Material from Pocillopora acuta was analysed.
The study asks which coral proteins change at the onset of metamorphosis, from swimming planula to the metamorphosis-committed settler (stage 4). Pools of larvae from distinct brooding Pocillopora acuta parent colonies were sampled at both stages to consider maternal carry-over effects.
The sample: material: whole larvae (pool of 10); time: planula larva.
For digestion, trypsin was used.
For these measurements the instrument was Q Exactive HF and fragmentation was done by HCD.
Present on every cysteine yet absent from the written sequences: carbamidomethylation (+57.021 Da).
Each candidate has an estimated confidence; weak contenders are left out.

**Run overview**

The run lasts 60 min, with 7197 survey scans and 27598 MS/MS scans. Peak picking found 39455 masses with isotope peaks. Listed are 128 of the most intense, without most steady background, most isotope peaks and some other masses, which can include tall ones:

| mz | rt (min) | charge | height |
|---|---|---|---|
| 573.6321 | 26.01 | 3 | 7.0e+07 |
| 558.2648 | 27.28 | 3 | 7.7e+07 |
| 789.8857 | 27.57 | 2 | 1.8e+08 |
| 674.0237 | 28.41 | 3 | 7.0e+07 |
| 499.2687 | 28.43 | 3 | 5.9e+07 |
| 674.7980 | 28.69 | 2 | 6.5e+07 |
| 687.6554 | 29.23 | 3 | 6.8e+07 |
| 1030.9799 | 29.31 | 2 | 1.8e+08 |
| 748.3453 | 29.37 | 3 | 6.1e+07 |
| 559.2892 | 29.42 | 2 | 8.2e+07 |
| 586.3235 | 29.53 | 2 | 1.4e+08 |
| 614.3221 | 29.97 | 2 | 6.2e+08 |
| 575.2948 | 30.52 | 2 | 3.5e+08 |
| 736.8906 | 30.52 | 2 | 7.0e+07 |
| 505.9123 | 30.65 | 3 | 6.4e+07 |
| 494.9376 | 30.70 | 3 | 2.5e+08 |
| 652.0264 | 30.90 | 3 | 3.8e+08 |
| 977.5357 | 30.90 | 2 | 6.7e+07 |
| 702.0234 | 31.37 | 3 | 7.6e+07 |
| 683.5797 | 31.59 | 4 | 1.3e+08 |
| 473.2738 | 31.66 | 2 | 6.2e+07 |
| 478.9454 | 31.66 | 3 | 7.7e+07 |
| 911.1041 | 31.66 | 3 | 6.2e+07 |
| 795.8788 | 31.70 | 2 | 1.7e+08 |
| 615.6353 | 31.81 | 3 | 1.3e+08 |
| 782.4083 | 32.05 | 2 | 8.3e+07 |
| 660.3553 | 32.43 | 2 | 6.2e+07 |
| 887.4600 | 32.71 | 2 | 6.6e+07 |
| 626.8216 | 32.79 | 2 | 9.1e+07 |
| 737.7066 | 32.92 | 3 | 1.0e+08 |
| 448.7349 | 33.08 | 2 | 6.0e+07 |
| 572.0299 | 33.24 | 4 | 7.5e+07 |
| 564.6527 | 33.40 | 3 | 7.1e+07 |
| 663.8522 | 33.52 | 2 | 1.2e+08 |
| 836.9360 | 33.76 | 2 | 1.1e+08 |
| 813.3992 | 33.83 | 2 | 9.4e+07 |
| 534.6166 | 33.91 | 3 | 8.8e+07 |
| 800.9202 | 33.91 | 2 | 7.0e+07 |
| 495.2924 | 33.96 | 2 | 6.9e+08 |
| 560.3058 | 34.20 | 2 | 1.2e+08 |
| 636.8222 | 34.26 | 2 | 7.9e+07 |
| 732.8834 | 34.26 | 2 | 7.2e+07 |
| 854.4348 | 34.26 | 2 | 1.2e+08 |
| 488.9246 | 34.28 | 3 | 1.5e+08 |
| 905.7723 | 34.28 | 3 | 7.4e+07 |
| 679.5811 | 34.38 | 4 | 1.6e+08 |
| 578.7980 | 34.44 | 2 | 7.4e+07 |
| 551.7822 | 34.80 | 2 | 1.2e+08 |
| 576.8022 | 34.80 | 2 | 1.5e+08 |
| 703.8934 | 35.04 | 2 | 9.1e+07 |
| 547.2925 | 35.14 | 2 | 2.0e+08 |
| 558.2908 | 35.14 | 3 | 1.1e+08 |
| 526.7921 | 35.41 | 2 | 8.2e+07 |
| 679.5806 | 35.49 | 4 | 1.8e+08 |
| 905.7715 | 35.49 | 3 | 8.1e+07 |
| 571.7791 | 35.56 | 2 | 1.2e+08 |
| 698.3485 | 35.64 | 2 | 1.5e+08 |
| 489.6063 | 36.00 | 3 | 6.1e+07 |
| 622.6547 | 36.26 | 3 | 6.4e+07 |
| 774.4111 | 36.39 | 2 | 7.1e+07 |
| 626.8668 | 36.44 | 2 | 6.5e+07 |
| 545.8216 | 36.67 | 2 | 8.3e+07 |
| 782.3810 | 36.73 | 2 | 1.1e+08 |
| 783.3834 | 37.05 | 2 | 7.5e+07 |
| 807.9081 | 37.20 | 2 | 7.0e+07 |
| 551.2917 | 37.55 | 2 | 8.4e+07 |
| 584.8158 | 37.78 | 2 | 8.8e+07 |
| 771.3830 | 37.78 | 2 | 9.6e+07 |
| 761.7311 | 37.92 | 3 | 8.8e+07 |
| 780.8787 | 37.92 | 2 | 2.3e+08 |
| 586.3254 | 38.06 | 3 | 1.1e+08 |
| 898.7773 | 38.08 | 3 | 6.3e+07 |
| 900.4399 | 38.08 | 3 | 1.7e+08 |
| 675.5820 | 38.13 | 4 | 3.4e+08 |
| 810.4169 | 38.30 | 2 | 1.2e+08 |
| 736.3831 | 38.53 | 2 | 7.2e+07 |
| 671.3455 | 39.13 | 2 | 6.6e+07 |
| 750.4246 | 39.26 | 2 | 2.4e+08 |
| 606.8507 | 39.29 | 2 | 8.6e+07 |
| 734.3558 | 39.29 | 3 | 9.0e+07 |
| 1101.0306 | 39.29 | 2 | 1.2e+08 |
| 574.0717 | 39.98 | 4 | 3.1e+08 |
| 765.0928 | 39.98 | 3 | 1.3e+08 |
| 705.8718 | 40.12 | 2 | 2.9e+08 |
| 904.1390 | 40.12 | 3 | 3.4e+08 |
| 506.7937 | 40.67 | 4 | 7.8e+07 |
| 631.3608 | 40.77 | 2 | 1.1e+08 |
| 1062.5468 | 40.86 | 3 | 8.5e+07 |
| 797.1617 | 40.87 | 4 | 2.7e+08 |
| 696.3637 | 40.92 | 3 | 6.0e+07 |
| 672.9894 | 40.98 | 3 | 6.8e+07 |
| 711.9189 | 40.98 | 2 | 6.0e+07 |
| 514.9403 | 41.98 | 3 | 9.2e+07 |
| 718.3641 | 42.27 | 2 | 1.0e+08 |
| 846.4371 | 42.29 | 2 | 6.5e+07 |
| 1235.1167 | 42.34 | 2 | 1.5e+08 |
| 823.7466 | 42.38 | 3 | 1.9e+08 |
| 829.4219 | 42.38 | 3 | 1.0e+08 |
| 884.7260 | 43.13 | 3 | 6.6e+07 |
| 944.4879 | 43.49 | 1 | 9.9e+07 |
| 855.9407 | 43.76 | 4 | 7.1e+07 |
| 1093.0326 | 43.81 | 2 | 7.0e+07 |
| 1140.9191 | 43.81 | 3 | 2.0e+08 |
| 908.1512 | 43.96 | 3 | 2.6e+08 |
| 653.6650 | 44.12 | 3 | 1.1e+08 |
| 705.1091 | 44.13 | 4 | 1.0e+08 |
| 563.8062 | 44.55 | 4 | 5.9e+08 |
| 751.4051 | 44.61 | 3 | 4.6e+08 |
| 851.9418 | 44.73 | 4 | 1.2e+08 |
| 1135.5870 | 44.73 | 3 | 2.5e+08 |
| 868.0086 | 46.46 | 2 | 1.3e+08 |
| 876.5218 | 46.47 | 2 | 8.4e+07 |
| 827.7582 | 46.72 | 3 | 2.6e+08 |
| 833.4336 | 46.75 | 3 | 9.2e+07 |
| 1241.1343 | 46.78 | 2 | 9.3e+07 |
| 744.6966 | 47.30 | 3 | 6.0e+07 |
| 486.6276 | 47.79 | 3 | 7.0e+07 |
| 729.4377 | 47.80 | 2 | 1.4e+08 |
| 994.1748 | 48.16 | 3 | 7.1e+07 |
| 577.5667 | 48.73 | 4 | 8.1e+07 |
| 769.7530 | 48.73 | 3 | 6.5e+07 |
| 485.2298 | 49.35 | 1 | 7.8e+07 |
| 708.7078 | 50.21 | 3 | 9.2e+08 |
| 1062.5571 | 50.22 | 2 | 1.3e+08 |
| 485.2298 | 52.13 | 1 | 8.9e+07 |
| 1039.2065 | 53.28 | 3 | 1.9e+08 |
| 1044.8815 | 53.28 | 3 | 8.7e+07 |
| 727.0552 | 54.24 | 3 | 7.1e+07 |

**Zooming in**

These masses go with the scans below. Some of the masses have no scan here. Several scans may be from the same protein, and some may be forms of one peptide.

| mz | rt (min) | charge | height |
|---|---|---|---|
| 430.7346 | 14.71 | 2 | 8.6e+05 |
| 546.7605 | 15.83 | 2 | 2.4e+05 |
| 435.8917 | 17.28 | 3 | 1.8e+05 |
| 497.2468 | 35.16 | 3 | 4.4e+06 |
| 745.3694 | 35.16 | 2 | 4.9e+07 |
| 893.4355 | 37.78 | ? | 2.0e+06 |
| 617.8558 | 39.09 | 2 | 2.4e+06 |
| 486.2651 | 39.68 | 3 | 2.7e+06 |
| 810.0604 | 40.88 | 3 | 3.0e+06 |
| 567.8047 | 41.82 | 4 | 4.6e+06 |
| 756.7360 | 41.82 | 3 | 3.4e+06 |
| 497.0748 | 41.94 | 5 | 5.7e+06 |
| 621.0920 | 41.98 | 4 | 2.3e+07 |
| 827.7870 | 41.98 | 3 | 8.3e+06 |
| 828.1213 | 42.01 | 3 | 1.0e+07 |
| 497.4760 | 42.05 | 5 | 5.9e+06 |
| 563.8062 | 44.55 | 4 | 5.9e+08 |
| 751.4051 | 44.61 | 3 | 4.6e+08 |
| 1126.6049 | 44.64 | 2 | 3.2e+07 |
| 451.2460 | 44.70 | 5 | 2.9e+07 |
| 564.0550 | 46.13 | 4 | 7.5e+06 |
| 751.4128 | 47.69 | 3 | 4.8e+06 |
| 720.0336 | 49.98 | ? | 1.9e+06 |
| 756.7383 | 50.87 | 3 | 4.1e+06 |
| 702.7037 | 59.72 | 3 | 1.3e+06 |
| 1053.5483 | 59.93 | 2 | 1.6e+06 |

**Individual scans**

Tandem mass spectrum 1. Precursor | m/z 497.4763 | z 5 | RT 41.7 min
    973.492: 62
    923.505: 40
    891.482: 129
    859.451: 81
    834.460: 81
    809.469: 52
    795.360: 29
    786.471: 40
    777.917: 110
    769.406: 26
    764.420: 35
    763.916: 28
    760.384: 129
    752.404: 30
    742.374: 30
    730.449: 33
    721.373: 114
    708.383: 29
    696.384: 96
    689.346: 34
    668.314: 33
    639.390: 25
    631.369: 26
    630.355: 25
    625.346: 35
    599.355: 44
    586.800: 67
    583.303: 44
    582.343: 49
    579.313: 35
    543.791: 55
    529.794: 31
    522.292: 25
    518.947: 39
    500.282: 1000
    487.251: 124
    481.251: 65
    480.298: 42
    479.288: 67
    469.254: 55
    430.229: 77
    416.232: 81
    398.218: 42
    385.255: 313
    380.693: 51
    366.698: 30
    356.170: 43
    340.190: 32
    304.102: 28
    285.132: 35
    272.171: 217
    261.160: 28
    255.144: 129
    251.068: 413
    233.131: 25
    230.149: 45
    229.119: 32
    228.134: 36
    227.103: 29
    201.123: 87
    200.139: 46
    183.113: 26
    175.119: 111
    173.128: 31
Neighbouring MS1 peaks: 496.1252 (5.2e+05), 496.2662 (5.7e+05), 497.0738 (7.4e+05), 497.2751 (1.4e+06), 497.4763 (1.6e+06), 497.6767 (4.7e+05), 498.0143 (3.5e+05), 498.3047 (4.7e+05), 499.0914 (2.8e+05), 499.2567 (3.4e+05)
Best match: TKKSDEAVNLAFHILNTVDIPR isolated at M+2
Match probability: 99%
Protein: Choloylglycine hydrolase/NAAA C-terminal domain-containing protein (PMEA_00025238, A0AAU9XLW7, Pocillopora meandrina)
Identified fragments: internal TV-CO = 173.128, y1 = 175.119, internal TV-H2O = 183.113, internal NL-CO = 200.139, internal TV = 201.123, internal NL = 228.134, internal DI = 229.119, b2 = 230.149, y2-NH3 = 255.144, y2 = 272.171, internal FH = 285.132, internal AFH = 356.170, b7++ = 380.693, y3 = 385.255, internal FHI = 398.218, b8++ = 430.229, internal LAFH = 469.254, b13+++ = 481.251, b9++ = 487.251, y4 = 500.282, b14+++ = 518.947, b10++ = 543.791, b11++ = 579.313, y5 = 599.355, b6 = 689.346, b13++ = 721.373, b7-H2O = 742.374, b7 = 760.384, b14-NH3++ = 769.406, b14++ = 777.917, b15++ = 834.460, b8 = 859.451, b16++ = 891.482, b9 = 973.492

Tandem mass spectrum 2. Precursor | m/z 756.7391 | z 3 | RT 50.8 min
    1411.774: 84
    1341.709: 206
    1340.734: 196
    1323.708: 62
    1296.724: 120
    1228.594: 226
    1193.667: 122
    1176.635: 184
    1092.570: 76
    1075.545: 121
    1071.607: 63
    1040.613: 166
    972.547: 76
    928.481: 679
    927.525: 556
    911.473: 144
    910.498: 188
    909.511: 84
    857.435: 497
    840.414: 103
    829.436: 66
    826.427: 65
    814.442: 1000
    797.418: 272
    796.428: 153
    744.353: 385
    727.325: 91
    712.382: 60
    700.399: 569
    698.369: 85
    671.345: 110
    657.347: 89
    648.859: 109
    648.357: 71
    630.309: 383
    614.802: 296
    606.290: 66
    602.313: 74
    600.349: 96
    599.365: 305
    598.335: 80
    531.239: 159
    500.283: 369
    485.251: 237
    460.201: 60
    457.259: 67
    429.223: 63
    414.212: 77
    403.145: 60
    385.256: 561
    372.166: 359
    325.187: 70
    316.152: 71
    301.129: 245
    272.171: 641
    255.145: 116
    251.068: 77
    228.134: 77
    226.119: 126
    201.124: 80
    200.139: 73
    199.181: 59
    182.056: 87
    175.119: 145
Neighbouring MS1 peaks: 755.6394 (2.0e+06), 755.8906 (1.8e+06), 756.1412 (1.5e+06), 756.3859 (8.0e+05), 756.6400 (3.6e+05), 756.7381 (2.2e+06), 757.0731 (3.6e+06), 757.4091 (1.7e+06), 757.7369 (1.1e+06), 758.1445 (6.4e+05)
Best match: KSDEAVNLAFH[Oxidation]ILNTVDIPR
Match probability: 90%
Protein: Choloylglycine hydrolase/NAAA C-terminal domain-containing protein (PMEA_00025238, A0AAU9XLW7, Pocillopora meandrina)
Identified fragments: y1 = 175.119, internal NL-CO = 200.139, internal TV = 201.124, internal NL = 228.134, y2-NH3 = 255.145, y2 = 272.171, internal FH[Oxidation] = 301.129, internal TVD = 316.152, internal AFH[Oxidation] = 372.166, y3 = 385.256, internal SDEA = 403.145, internal FH[Oxidation]I = 414.212, b8++ = 429.223, b4 = 460.201, internal LAFH[Oxidation] = 485.251, y4 = 500.283, b5 = 531.239, a6 = 602.313, b11-NH3++ = 606.290, b11++ = 614.802, b6 = 630.309, b12++ = 671.345, y6 = 700.399, b7-NH3 = 727.325, b7 = 744.353, y7-H2O = 796.428, y7-NH3 = 797.418, y7 = 814.442, b15-H2O++ = 826.427, a8 = 829.436, b8-NH3 = 840.414, b8 = 857.435, y8-H2O = 909.511, y8-NH3 = 910.498, y8 = 927.525, b9 = 928.481, y9 = 1040.613, b10 = 1075.545, y10-NH3 = 1176.635, y10 = 1193.667, b11 = 1228.594, y11-NH3 = 1323.708, y11 = 1340.734, y12 = 1411.774

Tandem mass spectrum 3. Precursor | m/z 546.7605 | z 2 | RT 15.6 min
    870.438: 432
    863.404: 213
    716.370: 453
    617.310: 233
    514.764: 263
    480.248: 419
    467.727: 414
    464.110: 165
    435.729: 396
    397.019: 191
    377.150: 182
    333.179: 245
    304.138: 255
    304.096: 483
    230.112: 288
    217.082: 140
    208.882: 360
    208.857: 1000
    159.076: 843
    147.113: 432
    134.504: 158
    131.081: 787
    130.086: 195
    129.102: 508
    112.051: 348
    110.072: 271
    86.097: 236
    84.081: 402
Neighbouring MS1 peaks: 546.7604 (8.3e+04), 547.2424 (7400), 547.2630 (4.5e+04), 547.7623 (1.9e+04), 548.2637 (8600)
Best match: SAAM[Oxidation]VHFADK
Match probability: 99%
Protein: Choloylglycine hydrolase/NAAA C-terminal domain-containing protein (PMEA_00025238, A0AAU9XLW7, Pocillopora meandrina)
Identified fragments: K-NH3 immonium = 84.081, H immonium = 110.072, y1-H2O = 129.102, y1-NH3 = 130.086, a2 = 131.081, y1 = 147.113, b2 = 159.076, b3 = 230.112, y3 = 333.179, b4 = 377.150, y8-CH4SO++ = 435.729, y8++ = 467.727, y4 = 480.248, precursor-CH4SO++ = 514.764, y5 = 617.310, y6 = 716.370, y7 = 863.404

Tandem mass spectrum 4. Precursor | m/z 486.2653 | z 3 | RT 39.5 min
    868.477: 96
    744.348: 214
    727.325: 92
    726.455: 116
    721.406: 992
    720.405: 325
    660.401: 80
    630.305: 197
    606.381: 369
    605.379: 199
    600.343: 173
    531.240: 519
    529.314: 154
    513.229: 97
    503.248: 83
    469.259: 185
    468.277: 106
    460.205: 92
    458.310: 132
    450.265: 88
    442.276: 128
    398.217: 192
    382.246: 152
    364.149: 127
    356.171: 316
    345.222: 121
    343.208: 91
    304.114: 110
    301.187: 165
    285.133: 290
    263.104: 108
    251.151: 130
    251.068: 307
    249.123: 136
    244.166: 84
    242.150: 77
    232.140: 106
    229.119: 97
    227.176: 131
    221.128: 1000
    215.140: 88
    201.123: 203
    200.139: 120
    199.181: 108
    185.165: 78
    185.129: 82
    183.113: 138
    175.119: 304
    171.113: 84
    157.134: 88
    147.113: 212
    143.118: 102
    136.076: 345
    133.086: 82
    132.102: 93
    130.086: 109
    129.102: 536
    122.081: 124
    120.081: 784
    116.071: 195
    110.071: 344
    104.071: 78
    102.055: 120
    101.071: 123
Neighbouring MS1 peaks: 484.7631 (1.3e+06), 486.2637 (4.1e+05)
Compared with scan 2, the neutral mass is about 811.42 Da lighter. Recurring here: scan 2's b4, b5, b6 and b7. Moved by the same mass: scan 2's y10 to 382.246 (y3 here), y11 to 529.314 (y4 here), y12 to 600.343 (y5 here).
Best match: KSDEAVNLAFHIL
Match probability: 99%
Protein: Choloylglycine hydrolase/NAAA C-terminal domain-containing protein (PMEA_00025238, A0AAU9XLW7, Pocillopora meandrina)
Identified fragments: E immonium = 102.055, H immonium = 110.071, F immonium = 120.081, y1 = 132.102, y2-H2O = 227.176, internal AFH = 356.171, y3 = 382.246, internal FHI = 398.217, b4 = 460.205, internal LAFH = 469.259, a5 = 503.248, b5-H2O = 513.229, y4 = 529.314, b5 = 531.240, y5 = 600.343, b6 = 630.305, b7-NH3 = 727.325, b7 = 744.348

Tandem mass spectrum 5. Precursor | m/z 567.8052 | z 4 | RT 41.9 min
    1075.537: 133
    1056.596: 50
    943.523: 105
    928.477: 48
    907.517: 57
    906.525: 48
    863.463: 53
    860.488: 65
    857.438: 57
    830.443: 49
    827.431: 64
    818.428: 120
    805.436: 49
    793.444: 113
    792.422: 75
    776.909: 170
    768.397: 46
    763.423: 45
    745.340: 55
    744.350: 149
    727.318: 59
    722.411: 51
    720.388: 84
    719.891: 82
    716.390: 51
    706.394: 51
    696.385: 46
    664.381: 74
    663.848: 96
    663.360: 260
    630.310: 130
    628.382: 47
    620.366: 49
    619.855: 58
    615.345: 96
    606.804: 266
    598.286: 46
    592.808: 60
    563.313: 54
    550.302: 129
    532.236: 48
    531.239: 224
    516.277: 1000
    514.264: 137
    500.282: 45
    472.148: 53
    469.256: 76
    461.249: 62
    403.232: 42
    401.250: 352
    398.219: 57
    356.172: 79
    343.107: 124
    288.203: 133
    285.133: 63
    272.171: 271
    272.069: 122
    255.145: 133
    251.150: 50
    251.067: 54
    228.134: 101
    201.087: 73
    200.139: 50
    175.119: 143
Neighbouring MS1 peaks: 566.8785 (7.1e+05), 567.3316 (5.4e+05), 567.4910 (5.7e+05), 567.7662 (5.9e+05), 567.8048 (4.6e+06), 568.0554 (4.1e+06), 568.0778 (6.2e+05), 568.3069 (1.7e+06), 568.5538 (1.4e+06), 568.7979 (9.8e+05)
Best match: no peptide assigned

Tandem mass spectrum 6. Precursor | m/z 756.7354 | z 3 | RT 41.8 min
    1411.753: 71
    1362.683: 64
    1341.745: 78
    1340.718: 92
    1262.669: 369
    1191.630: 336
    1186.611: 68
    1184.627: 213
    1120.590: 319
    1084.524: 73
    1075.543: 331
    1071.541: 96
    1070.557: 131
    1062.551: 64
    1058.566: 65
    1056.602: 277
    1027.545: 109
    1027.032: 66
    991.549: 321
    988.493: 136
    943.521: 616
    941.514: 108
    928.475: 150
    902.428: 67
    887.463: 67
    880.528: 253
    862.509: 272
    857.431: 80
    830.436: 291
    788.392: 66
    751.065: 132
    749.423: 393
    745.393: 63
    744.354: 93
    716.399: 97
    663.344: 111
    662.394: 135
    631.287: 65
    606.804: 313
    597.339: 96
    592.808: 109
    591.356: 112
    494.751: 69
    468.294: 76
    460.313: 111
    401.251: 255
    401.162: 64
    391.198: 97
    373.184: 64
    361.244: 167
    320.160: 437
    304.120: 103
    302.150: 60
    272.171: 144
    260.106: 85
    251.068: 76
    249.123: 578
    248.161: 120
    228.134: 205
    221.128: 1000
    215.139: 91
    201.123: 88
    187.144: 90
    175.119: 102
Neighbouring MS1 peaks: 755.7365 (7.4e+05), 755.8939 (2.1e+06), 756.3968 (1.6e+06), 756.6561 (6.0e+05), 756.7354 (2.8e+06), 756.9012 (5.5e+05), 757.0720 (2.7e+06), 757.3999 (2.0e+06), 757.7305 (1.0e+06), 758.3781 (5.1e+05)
Best match: KSDEAVNLAFHILNTVDIP[Oxidation]R
Match probability: 45%
Could also be: something unlisted 55%
Protein: Choloylglycine hydrolase/NAAA C-terminal domain-containing protein (PMEA_00025238, A0AAU9XLW7, Pocillopora meandrina), if the peptide is right
Identified fragments: y1 = 175.119, y3 = 401.251, y10++ = 597.339, b11++ = 606.804, b12++ = 663.344, y6 = 716.399, b7 = 744.354, precursor-NH3+++ = 751.065, y7 = 830.436, b8 = 857.431, b9 = 928.475, y8 = 943.521, y18++ = 1027.032, y9 = 1056.602, y19++ = 1070.557, b10 = 1075.543, y11 = 1340.718, y12 = 1411.753

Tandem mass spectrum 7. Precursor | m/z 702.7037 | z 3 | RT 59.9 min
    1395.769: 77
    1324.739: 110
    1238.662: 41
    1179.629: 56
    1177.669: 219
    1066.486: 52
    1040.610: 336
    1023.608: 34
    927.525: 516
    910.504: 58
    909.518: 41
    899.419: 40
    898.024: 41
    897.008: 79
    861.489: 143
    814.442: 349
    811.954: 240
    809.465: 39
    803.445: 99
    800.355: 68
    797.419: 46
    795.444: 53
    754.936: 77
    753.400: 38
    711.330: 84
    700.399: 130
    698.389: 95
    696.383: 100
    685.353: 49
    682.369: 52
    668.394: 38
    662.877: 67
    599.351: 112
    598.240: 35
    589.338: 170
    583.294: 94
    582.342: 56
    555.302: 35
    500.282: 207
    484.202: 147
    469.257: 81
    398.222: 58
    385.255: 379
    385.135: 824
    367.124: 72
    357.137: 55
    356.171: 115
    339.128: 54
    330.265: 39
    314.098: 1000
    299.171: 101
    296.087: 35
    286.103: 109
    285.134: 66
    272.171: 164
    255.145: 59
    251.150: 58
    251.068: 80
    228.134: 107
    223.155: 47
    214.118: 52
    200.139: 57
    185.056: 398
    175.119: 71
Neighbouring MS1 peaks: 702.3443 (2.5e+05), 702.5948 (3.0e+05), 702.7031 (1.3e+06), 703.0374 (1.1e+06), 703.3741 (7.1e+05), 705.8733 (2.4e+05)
Relative to scan 2, the neutral mass is about 162.11 Da lighter. Recurring here: that scan's y1, y2, y3, y4, y6, y7, y8 and y9. Moved by the same mass: that scan's b11 to 1066.486 (b10 here).
Best match: S[Dehydrated]DEAVNLAFHILNTVDIPR
Match probability: 80%
Could also be: SD[Dehydrated]EAVNLAFHILNTVDIPR 5%
Protein: Choloylglycine hydrolase/NAAA C-terminal domain-containing protein (PMEA_00025238, A0AAU9XLW7, Pocillopora meandrina)
Identified fragments, taking the likeliest candidate: y1 = 175.119, b2 = 185.056, internal NL-CO = 200.139, internal VN = 214.118, internal HI-CO = 223.155, internal NL = 228.134, internal HI = 251.150, y2-NH3 = 255.145, y2 = 272.171, internal FH = 285.134, a3 = 286.103, b3-H2O = 296.087, internal NLA = 299.171, b3 = 314.098, internal AFH = 356.171, a4 = 357.137, b4-H2O = 367.124, b4 = 385.135, y3 = 385.255, internal LAFH = 469.257, b5 = 484.202, y4 = 500.282, y10++ = 589.338, b6 = 598.240, y5 = 599.351, y11++ = 662.877, y12++ = 698.389, y6 = 700.399, b7 = 711.330, y13++ = 754.936, y7-NH3 = 797.419, y14-NH3++ = 803.445, y14++ = 811.954, y7 = 814.442, y15++ = 861.489, y16++ = 897.008, y8-H2O = 909.518, y8-NH3 = 910.504, y8 = 927.525, y9 = 1040.610, b10 = 1066.486, y10 = 1177.669, y11 = 1324.739, y12 = 1395.769

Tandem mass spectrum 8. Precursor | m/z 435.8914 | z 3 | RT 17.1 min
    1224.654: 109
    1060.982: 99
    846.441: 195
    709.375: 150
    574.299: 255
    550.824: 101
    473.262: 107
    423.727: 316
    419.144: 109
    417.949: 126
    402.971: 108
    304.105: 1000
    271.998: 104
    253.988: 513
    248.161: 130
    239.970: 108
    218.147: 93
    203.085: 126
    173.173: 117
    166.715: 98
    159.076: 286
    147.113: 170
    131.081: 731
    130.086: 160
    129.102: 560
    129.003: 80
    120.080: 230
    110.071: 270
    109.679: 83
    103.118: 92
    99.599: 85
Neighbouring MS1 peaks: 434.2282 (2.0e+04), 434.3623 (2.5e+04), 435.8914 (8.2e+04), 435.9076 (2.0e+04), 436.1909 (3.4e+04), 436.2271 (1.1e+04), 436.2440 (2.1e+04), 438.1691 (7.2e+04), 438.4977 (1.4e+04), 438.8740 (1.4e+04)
Compared with scan 3, the neutral mass is about 213.15 Da heavier. The peaks in common include scan 3's b2 and y1. Moved by the same mass, divided by the ion's charge: scan 3's y8++ to 574.299 (y10++ here).
Best match: SAAMVHFADKTK
Match probability: 99%
Protein: Choloylglycine hydrolase/NAAA C-terminal domain-containing protein (PMEA_00025238, A0AAU9XLW7, Pocillopora meandrina)
Identified fragments: H immonium = 110.071, F immonium = 120.080, y1-H2O = 129.102, y1-NH3 = 130.086, a2 = 131.081, y1 = 147.113, b2 = 159.076, internal AM = 203.085, y2 = 248.161, y7++ = 423.727, y8++ = 473.262, y10++ = 574.299, y7 = 846.441

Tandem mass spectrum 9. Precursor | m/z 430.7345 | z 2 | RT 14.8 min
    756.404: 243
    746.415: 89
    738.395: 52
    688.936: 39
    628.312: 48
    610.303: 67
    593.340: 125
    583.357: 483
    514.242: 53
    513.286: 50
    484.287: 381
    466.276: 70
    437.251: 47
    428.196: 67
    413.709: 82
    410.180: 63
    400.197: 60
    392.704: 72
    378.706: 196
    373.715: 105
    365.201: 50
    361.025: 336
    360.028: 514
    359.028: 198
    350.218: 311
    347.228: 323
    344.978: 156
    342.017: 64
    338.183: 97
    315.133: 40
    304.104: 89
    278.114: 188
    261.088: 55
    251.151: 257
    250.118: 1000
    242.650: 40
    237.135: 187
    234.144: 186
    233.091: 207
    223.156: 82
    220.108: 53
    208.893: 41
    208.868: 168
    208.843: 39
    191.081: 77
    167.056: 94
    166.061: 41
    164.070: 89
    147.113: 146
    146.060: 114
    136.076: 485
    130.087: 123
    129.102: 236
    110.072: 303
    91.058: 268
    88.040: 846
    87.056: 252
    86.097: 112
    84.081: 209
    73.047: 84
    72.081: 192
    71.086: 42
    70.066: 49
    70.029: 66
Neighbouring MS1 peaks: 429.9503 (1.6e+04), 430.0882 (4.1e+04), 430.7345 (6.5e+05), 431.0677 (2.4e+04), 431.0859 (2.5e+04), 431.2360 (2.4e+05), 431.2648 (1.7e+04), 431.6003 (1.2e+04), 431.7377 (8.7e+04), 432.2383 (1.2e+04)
Best match: NYVHLSK
Match probability: 99%
Protein: Choloylglycine hydrolase/NAAA C-terminal domain-containing protein (PMEA_00025238, A0AAU9XLW7, Pocillopora meandrina)
Identified fragments: V immonium = 72.081, K-NH3 immonium = 84.081, L/I immonium = 86.097, a1 = 87.056, H immonium = 110.072, y1-H2O = 129.102, y1-NH3 = 130.087, Y immonium = 136.076, y1 = 147.113, internal HL-CO = 223.156, y2 = 234.144, internal VH = 237.135, y4++ = 242.650, a2 = 250.118, internal HL = 251.151, b2-NH3 = 261.088, b2 = 278.114, internal HLS = 338.183, y3 = 347.228, internal VHL = 350.218, y6-NH3++ = 365.201, y6++ = 373.715, internal YVH = 400.197, internal VHLS = 437.251, y4-H2O = 466.276, y4 = 484.287, internal YVHL = 513.286, b4 = 514.242, y5 = 583.357, b5-NH3 = 610.303, y6 = 746.415

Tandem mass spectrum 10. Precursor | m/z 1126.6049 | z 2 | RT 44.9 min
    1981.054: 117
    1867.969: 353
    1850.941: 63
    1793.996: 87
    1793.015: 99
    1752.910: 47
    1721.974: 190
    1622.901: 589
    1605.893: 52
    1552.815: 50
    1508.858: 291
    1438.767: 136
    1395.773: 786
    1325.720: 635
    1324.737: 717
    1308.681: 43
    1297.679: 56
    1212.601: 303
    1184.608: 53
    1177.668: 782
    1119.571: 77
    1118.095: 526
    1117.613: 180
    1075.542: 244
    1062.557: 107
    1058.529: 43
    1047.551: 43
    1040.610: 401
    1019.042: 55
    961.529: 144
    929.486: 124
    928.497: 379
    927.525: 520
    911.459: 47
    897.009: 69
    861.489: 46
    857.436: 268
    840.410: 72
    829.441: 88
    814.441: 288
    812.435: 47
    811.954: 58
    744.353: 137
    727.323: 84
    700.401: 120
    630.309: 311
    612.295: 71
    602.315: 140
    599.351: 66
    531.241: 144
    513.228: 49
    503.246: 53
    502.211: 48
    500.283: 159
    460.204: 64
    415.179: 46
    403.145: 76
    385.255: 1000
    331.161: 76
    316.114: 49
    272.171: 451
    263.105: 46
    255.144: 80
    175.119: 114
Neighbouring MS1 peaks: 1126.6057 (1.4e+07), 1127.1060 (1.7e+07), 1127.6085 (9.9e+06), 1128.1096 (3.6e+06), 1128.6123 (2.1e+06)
Compared with scan 2, the neutral mass is about 16.00 Da lighter. Recurring here: scan 2's y1, y2, y3, y4, y6, y7, y8 and y9. Shifted by that mass: scan 2's b11 to 1212.601, y10 to 1177.668, y11 to 1324.737, y12 to 1395.773.
Best match: KSDEAVNLAFHILNTVDIPR
Match probability: 99%
Protein: Choloylglycine hydrolase/NAAA C-terminal domain-containing protein (PMEA_00025238, A0AAU9XLW7, Pocillopora meandrina)
Identified fragments: y1 = 175.119, y2-NH3 = 255.144, y2 = 272.171, internal DEA = 316.114, b3 = 331.161, y3 = 385.255, internal SDEA = 403.145, internal DEAV = 415.179, b4 = 460.204, y4 = 500.283, a5 = 503.246, b5-H2O = 513.228, b5 = 531.241, y5 = 599.351, a6 = 602.315, b6-H2O = 612.295, b6 = 630.309, y6 = 700.401, b7-NH3 = 727.323, b7 = 744.353, y14++ = 811.954, y7 = 814.441, a8 = 829.441, b8-NH3 = 840.410, b8 = 857.436, y15++ = 861.489, y16++ = 897.009, y8 = 927.525, y17++ = 961.529, y18++ = 1019.042, y9 = 1040.610, a10 = 1047.551, y19++ = 1062.557, b10 = 1075.542, precursor-NH3++ = 1118.095, y10 = 1177.668, a11 = 1184.608, b11 = 1212.601, y11 = 1324.737, y12 = 1395.773, b13 = 1438.767, y13 = 1508.858, b14 = 1552.815, y14 = 1622.901, y15 = 1721.974, y16 = 1793.015, b17-NH3 = 1850.941, b17 = 1867.969, b18 = 1981.054

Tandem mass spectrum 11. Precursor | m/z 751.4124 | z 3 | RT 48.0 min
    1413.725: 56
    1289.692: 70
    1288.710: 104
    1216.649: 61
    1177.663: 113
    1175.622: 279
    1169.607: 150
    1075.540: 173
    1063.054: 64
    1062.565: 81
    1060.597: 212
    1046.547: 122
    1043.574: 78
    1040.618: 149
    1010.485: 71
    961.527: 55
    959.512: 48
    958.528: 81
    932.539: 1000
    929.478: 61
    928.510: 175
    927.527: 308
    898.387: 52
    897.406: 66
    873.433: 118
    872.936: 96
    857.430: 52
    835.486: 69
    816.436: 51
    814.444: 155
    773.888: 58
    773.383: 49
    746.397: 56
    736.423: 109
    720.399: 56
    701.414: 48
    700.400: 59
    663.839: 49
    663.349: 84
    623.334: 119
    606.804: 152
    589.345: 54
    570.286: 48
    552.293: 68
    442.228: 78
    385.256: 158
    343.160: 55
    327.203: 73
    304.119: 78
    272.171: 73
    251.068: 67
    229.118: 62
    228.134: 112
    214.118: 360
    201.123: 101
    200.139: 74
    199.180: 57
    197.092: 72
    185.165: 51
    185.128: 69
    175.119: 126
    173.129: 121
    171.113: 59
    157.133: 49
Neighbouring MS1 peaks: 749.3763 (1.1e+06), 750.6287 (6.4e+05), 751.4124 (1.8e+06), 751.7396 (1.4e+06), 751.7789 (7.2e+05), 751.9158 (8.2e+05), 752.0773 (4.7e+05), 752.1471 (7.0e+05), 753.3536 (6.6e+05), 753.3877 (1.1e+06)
Same neutral mass as scan 10, in a different charge state, but 3 min later. Shared peaks include scan 10's y3, y6, y7, y8, y9, y10, y17++ and y19++.
Best match: KSDEAVNLAFHILNTVDIPR
Match probability: 90%
Protein: Choloylglycine hydrolase/NAAA C-terminal domain-containing protein (PMEA_00025238, A0AAU9XLW7, Pocillopora meandrina)
Identified fragments: y1 = 175.119, y2 = 272.171, internal VNL = 327.203, y3 = 385.256, y10++ = 589.345, b11++ = 606.804, b12++ = 663.349, y6 = 700.400, y7 = 814.444, b8 = 857.430, y8 = 927.527, y17++ = 961.527, y9 = 1040.618, y19++ = 1062.565, b10 = 1075.540, y10 = 1177.663

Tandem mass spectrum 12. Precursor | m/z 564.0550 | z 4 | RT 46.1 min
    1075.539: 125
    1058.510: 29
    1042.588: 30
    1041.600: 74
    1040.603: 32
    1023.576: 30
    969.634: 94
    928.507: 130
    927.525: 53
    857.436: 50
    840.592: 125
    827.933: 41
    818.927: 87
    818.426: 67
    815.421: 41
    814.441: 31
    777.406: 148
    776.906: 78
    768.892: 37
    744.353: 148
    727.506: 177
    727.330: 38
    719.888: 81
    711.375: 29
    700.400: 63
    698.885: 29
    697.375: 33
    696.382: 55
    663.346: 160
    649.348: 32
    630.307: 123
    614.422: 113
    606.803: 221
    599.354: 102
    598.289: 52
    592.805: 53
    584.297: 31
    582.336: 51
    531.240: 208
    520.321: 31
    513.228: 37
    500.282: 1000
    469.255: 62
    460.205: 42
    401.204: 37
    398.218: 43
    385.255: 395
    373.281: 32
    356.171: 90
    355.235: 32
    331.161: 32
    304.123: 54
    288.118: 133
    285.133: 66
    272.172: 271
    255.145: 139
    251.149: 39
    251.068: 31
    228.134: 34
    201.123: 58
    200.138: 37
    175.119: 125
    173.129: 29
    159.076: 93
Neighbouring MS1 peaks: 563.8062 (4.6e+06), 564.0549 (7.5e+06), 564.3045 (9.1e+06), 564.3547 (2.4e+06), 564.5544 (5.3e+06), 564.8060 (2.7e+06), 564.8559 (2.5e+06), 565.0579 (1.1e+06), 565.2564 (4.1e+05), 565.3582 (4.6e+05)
Relative to scan 11, the neutral mass is about 0.98 Da heavier. Recurring here: that scan's b8, b10, b11++, b12++, y1, y2, y3 and y6. Moved by the same mass: scan 11's y7 to 815.421, y8 to 928.507, y9 to 1041.600.
Best match: KSDEAVNLAFHILN[Deamidated]TVDIPR
Match probability: 85%
Could also be: KSDEAVNLAFHILNTVDIPR isolated at M+1 10%
Protein: Choloylglycine hydrolase/NAAA C-terminal domain-containing protein (PMEA_00025238, A0AAU9XLW7, Pocillopora meandrina)
Identified fragments, taking the likeliest candidate: internal TV-CO = 173.129, y1 = 175.119, internal NL-CO = 200.138, internal TV = 201.123, internal NL = 228.134, internal HI = 251.149, y2-NH3 = 255.145, y2 = 272.172, internal FH = 285.133, b3 = 331.161, internal AFH = 356.171, y3 = 385.255, internal FHI = 398.218, b4 = 460.205, internal LAFH = 469.255, y4 = 500.282, b5-H2O = 513.228, b5 = 531.240, b11-NH3++ = 598.289, y5 = 599.354, b11++ = 606.803, b6 = 630.307, b12++ = 663.346, y12++ = 698.885, y6 = 700.400, b13-NH3++ = 711.375, b13++ = 719.888, b7-NH3 = 727.330, b7 = 744.353, b14-NH3++ = 768.892, b14++ = 777.406, y7 = 815.421, b15-H2O++ = 818.927, b15++ = 827.933, b8 = 857.436, y8 = 928.507, y9-H2O = 1023.576, y9 = 1041.600, b10-NH3 = 1058.510, b10 = 1075.539

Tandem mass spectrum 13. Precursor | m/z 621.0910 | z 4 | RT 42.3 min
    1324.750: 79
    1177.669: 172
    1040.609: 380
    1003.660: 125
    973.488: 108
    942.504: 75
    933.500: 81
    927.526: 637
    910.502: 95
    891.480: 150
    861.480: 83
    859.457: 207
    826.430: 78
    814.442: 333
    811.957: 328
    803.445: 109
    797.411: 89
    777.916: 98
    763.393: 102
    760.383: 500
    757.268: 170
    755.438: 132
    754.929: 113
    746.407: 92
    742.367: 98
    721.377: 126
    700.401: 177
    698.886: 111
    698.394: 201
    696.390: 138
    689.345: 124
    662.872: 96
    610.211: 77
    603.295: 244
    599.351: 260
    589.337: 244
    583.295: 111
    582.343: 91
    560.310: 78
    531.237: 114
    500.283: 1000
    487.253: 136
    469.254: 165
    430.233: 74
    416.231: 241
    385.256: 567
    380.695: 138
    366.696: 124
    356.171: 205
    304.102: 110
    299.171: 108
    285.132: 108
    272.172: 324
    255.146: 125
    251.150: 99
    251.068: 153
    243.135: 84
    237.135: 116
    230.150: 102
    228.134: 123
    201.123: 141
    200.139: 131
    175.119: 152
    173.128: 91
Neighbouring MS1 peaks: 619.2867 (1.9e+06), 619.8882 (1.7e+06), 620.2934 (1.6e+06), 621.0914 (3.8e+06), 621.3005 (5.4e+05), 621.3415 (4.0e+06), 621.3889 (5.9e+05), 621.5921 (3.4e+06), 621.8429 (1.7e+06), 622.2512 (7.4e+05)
Relative to scan 11, this peptide measures about 229.12 Da heavier. Shared peaks include that scan's y2, y3, y6, y7, y8, y9, y10 and y10++. Moved by the same mass, divided by the ion's charge: that scan's b11++ to 721.377 (b13++ here), b12++ to 777.916 (b14++ here).
Best match: TKKSDEAVNLAFHILNTVDIPR
Match probability: 99%
Protein: Choloylglycine hydrolase/NAAA C-terminal domain-containing protein (PMEA_00025238, A0AAU9XLW7, Pocillopora meandrina)
Identified fragments: internal TV-CO = 173.128, y1 = 175.119, internal NL-CO = 200.139, internal TV = 201.123, internal NL = 228.134, b2 = 230.150, internal HI = 251.150, y2-NH3 = 255.146, y2 = 272.172, internal FH = 285.132, internal NLA = 299.171, internal AFH = 356.171, b7++ = 380.695, y3 = 385.256, b8++ = 430.233, internal LAFH = 469.254, b9++ = 487.253, y4 = 500.283, b5 = 560.310, y10++ = 589.337, y5 = 599.351, y11++ = 662.872, b6 = 689.345, y12++ = 698.394, y6 = 700.401, b13++ = 721.377, b7-H2O = 742.367, y13++ = 754.929, b7 = 760.383, b14++ = 777.916, y7-NH3 = 797.411, y14-NH3++ = 803.445, y14++ = 811.957, y7 = 814.442, b8 = 859.457, y15++ = 861.480, b16++ = 891.480, y8-NH3 = 910.502, y8 = 927.526, b17-NH3++ = 933.500, b9 = 973.488, y9 = 1040.609, y10 = 1177.669

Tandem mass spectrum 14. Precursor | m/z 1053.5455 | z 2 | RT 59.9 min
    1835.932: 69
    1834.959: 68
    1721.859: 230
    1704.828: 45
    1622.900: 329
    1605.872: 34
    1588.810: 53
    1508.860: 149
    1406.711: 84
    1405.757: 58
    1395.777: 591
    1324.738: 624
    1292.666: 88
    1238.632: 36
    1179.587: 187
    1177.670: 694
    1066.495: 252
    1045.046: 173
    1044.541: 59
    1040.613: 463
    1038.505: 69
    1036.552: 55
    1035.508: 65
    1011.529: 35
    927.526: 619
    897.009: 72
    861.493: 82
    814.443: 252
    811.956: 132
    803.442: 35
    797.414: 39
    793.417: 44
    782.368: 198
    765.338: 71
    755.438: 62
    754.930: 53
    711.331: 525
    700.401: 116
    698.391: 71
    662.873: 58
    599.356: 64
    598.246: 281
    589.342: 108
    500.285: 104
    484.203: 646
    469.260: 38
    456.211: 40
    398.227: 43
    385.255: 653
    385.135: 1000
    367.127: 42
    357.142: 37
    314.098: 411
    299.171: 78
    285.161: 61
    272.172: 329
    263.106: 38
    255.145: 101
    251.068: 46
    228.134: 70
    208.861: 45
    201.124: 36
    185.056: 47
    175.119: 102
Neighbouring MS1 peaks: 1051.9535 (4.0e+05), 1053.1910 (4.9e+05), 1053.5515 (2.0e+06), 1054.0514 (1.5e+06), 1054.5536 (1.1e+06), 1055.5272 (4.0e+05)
Against scan 10, this peptide measures about 146.12 Da lighter. The peaks in common include scan 10's y10, y11, y12, y13, y14, y14++, y15++ and y16++. Shifted by that mass: that scan's b7 to 598.246 (b6 here), b8 to 711.331 (b7 here), b11 to 1066.495 (b10 here), b13 to 1292.666 (b12 here), b14 to 1406.711 (b13 here).
Best match: S[Dehydrated]DEAVNLAFHILNTVDIPR
Match probability: 75%
Could also be: SDE[Dehydrated]AVNLAFHILNTVDIPR 10%; SD[Dehydrated]EAVNLAFHILNTVDIPR 5%
Protein: Choloylglycine hydrolase/NAAA C-terminal domain-containing protein (PMEA_00025238, A0AAU9XLW7, Pocillopora meandrina)
Identified fragments, taking the likeliest candidate: y1 = 175.119, b2 = 185.056, internal TV = 201.124, internal NL = 228.134, y2-NH3 = 255.145, y2 = 272.172, internal NLA = 299.171, b3 = 314.098, a4 = 357.142, b4-H2O = 367.127, b4 = 385.135, y3 = 385.255, a5 = 456.211, internal LAFH = 469.260, b5 = 484.203, y4 = 500.285, y10++ = 589.342, b6 = 598.246, y5 = 599.356, y11++ = 662.873, y12++ = 698.391, y6 = 700.401, b7 = 711.331, y13++ = 754.930, y13++ isotope = 755.438, b8-NH3 = 765.338, b8 = 782.368, y7-NH3 = 797.414, y14-NH3++ = 803.442, y14++ = 811.956, y7 = 814.443, y15++ = 861.493, y16++ = 897.009, y8 = 927.526, a10 = 1038.505, y9 = 1040.613, precursor-H2O++ = 1044.541, precursor-NH3++ = 1045.046, b10 = 1066.495, y10 = 1177.670, b11 = 1179.587, b12 = 1292.666, y11 = 1324.738, y12 = 1395.777, b13 = 1406.711, y13 = 1508.860, b15-H2O = 1588.810, y14-NH3 = 1605.872, y14 = 1622.900, b16-NH3 = 1704.828, b16 = 1721.859

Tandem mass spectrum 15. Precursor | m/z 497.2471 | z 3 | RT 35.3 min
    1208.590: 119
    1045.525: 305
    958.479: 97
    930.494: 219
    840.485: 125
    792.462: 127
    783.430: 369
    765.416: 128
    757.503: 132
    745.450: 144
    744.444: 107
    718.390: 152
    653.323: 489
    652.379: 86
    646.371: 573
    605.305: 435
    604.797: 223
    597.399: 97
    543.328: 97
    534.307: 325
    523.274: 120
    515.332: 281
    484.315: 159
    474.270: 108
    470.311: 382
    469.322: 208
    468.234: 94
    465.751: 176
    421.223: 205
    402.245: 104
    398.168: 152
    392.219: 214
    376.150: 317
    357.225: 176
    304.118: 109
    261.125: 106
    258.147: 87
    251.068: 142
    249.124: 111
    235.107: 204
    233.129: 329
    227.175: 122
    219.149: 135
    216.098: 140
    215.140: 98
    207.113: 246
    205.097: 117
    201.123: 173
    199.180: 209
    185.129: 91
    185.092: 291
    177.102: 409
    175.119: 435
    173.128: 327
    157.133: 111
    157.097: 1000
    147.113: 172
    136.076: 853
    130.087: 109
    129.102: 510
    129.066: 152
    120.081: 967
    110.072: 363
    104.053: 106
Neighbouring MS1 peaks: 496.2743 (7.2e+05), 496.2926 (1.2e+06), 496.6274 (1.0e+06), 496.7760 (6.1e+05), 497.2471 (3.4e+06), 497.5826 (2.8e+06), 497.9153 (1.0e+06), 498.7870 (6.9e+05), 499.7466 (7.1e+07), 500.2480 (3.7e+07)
Best match: SPPYDFHMLNLR
Match probability: 99%
Protein: Choloylglycine hydrolase/NAAA C-terminal domain-containing protein (PMEA_00025238, A0AAU9XLW7, Pocillopora meandrina)
Identified fragments: M immonium = 104.053, H immonium = 110.072, F immonium = 120.081, Y immonium = 136.076, a2 = 157.097, y1 = 175.119, b2 = 185.092, internal PY-CO = 233.129, internal PY = 261.125, internal PYD = 376.150, y6++ = 392.219, y3 = 402.245, y7++ = 465.751, y11+++ = 468.234, y4 = 515.332, y9++ = 604.797, y5 = 646.371, y10++ = 653.323, y6 = 783.430, y7 = 930.494, y8 = 1045.525, y9 = 1208.590

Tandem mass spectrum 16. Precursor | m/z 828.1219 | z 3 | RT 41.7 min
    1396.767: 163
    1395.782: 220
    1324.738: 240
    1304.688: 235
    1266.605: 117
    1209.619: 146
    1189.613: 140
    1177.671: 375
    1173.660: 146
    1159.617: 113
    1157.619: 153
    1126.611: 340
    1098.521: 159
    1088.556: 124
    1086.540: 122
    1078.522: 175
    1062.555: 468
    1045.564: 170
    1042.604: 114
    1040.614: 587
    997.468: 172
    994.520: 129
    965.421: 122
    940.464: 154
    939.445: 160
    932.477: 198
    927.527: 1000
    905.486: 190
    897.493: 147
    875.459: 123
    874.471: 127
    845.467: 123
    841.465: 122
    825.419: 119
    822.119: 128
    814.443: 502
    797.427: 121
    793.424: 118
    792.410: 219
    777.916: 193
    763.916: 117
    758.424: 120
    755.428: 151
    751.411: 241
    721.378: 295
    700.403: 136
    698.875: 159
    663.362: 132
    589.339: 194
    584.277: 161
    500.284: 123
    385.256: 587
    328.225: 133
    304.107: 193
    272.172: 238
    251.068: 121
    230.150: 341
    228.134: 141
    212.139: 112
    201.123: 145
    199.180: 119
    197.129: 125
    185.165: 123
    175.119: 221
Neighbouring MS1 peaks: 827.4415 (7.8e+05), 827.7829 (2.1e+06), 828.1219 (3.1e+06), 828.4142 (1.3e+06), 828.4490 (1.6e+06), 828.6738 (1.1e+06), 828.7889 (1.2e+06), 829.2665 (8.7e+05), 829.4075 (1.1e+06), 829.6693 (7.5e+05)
Best match: TKKSDEAVNLAFHILNTVDIPR isolated at M+1
Match probability: 99%
Protein: Choloylglycine hydrolase/NAAA C-terminal domain-containing protein (PMEA_00025238, A0AAU9XLW7, Pocillopora meandrina)
Identified fragments: y1 = 175.119, internal TV = 201.123, b2-H2O = 212.139, internal NL = 228.134, b2 = 230.150, y2 = 272.172, y3 = 385.256, y4 = 500.284, y10++ = 589.339, y6 = 700.403, b13++ = 721.378, y20+++ = 751.411, b14++ = 777.916, y7 = 814.443, precursor-NH3+++ = 822.119, y8 = 927.527, y9 = 1040.614, y19++ = 1062.555, y20++ = 1126.611, b11 = 1157.619, y10 = 1177.671, b12 = 1304.688, y11 = 1324.738, y12 = 1395.782

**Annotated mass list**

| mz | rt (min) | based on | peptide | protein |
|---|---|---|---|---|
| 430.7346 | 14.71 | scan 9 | NYVHLSK | Choloylglycine hydrolase/NAAA C-terminal domain-containing protein (A0AAU9XLW7) |
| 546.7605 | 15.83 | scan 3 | SAAM[Oxidation]VHFADK | Choloylglycine hydrolase/NAAA C-terminal domain-containing protein (A0AAU9XLW7) |
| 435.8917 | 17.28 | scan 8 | SAAMVHFADKTK | Choloylglycine hydrolase/NAAA C-terminal domain-containing protein (A0AAU9XLW7) |
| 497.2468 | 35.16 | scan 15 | SPPYDFHMLNLR | Choloylglycine hydrolase/NAAA C-terminal domain-containing protein (A0AAU9XLW7) |
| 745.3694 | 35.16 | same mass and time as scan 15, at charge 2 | SPPYDFHMLNLR | Choloylglycine hydrolase/NAAA C-terminal domain-containing protein (A0AAU9XLW7) |
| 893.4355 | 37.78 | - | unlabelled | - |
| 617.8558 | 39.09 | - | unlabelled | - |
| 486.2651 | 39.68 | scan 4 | KSDEAVNLAFHIL | Choloylglycine hydrolase/NAAA C-terminal domain-containing protein (A0AAU9XLW7) |
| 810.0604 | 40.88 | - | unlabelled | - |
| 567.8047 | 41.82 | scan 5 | unlabelled | - |
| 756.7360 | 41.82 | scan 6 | KSDEAVNLAFHILNTVDIP[Oxidation]R (only a guess) | Choloylglycine hydrolase/NAAA C-terminal domain-containing protein (A0AAU9XLW7), if the peptide is right |
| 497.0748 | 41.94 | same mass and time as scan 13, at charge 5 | TKKSDEAVNLAFHILNTVDIPR | Choloylglycine hydrolase/NAAA C-terminal domain-containing protein (A0AAU9XLW7) |
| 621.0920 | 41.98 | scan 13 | TKKSDEAVNLAFHILNTVDIPR | Choloylglycine hydrolase/NAAA C-terminal domain-containing protein (A0AAU9XLW7) |
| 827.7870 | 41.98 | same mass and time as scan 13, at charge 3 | TKKSDEAVNLAFHILNTVDIPR | Choloylglycine hydrolase/NAAA C-terminal domain-containing protein (A0AAU9XLW7) |
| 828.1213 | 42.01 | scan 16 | TKKSDEAVNLAFHILNTVDIPR isolated at M+1 | Choloylglycine hydrolase/NAAA C-terminal domain-containing protein (A0AAU9XLW7) |
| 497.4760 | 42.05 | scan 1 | TKKSDEAVNLAFHILNTVDIPR isolated at M+2 | Choloylglycine hydrolase/NAAA C-terminal domain-containing protein (A0AAU9XLW7) |
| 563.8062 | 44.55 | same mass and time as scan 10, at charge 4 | KSDEAVNLAFHILNTVDIPR | Choloylglycine hydrolase/NAAA C-terminal domain-containing protein (A0AAU9XLW7) |
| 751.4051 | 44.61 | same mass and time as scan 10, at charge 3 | KSDEAVNLAFHILNTVDIPR | Choloylglycine hydrolase/NAAA C-terminal domain-containing protein (A0AAU9XLW7) |
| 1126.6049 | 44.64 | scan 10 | KSDEAVNLAFHILNTVDIPR | Choloylglycine hydrolase/NAAA C-terminal domain-containing protein (A0AAU9XLW7) |
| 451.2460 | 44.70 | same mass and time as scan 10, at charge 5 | KSDEAVNLAFHILNTVDIPR | Choloylglycine hydrolase/NAAA C-terminal domain-containing protein (A0AAU9XLW7) |
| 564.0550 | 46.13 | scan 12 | KSDEAVNLAFHILN[Deamidated]TVDIPR | Choloylglycine hydrolase/NAAA C-terminal domain-containing protein (A0AAU9XLW7) |
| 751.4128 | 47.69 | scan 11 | KSDEAVNLAFHILNTVDIPR | Choloylglycine hydrolase/NAAA C-terminal domain-containing protein (A0AAU9XLW7) |
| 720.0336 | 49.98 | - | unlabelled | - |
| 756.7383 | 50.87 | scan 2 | KSDEAVNLAFH[Oxidation]ILNTVDIPR | Choloylglycine hydrolase/NAAA C-terminal domain-containing protein (A0AAU9XLW7) |
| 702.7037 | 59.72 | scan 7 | S[Dehydrated]DEAVNLAFHILNTVDIPR (site uncertain) | Choloylglycine hydrolase/NAAA C-terminal domain-containing protein (A0AAU9XLW7) |
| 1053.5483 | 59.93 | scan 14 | S[Dehydrated]DEAVNLAFHILNTVDIPR (site uncertain) | Choloylglycine hydrolase/NAAA C-terminal domain-containing protein (A0AAU9XLW7) |

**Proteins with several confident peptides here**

- Scans 1, 2, 3, 4, 7, 8, 9, 10, 11, 12, 13, 14, 15 and 16: 8 peptides of Choloylglycine hydrolase/NAAA C-terminal domain-containing protein (PMEA_00025238, A0AAU9XLW7, Pocillopora meandrina). These scans cover residues 203-221 and 259-290 of its 370 residues. Scan 6 may belong here too.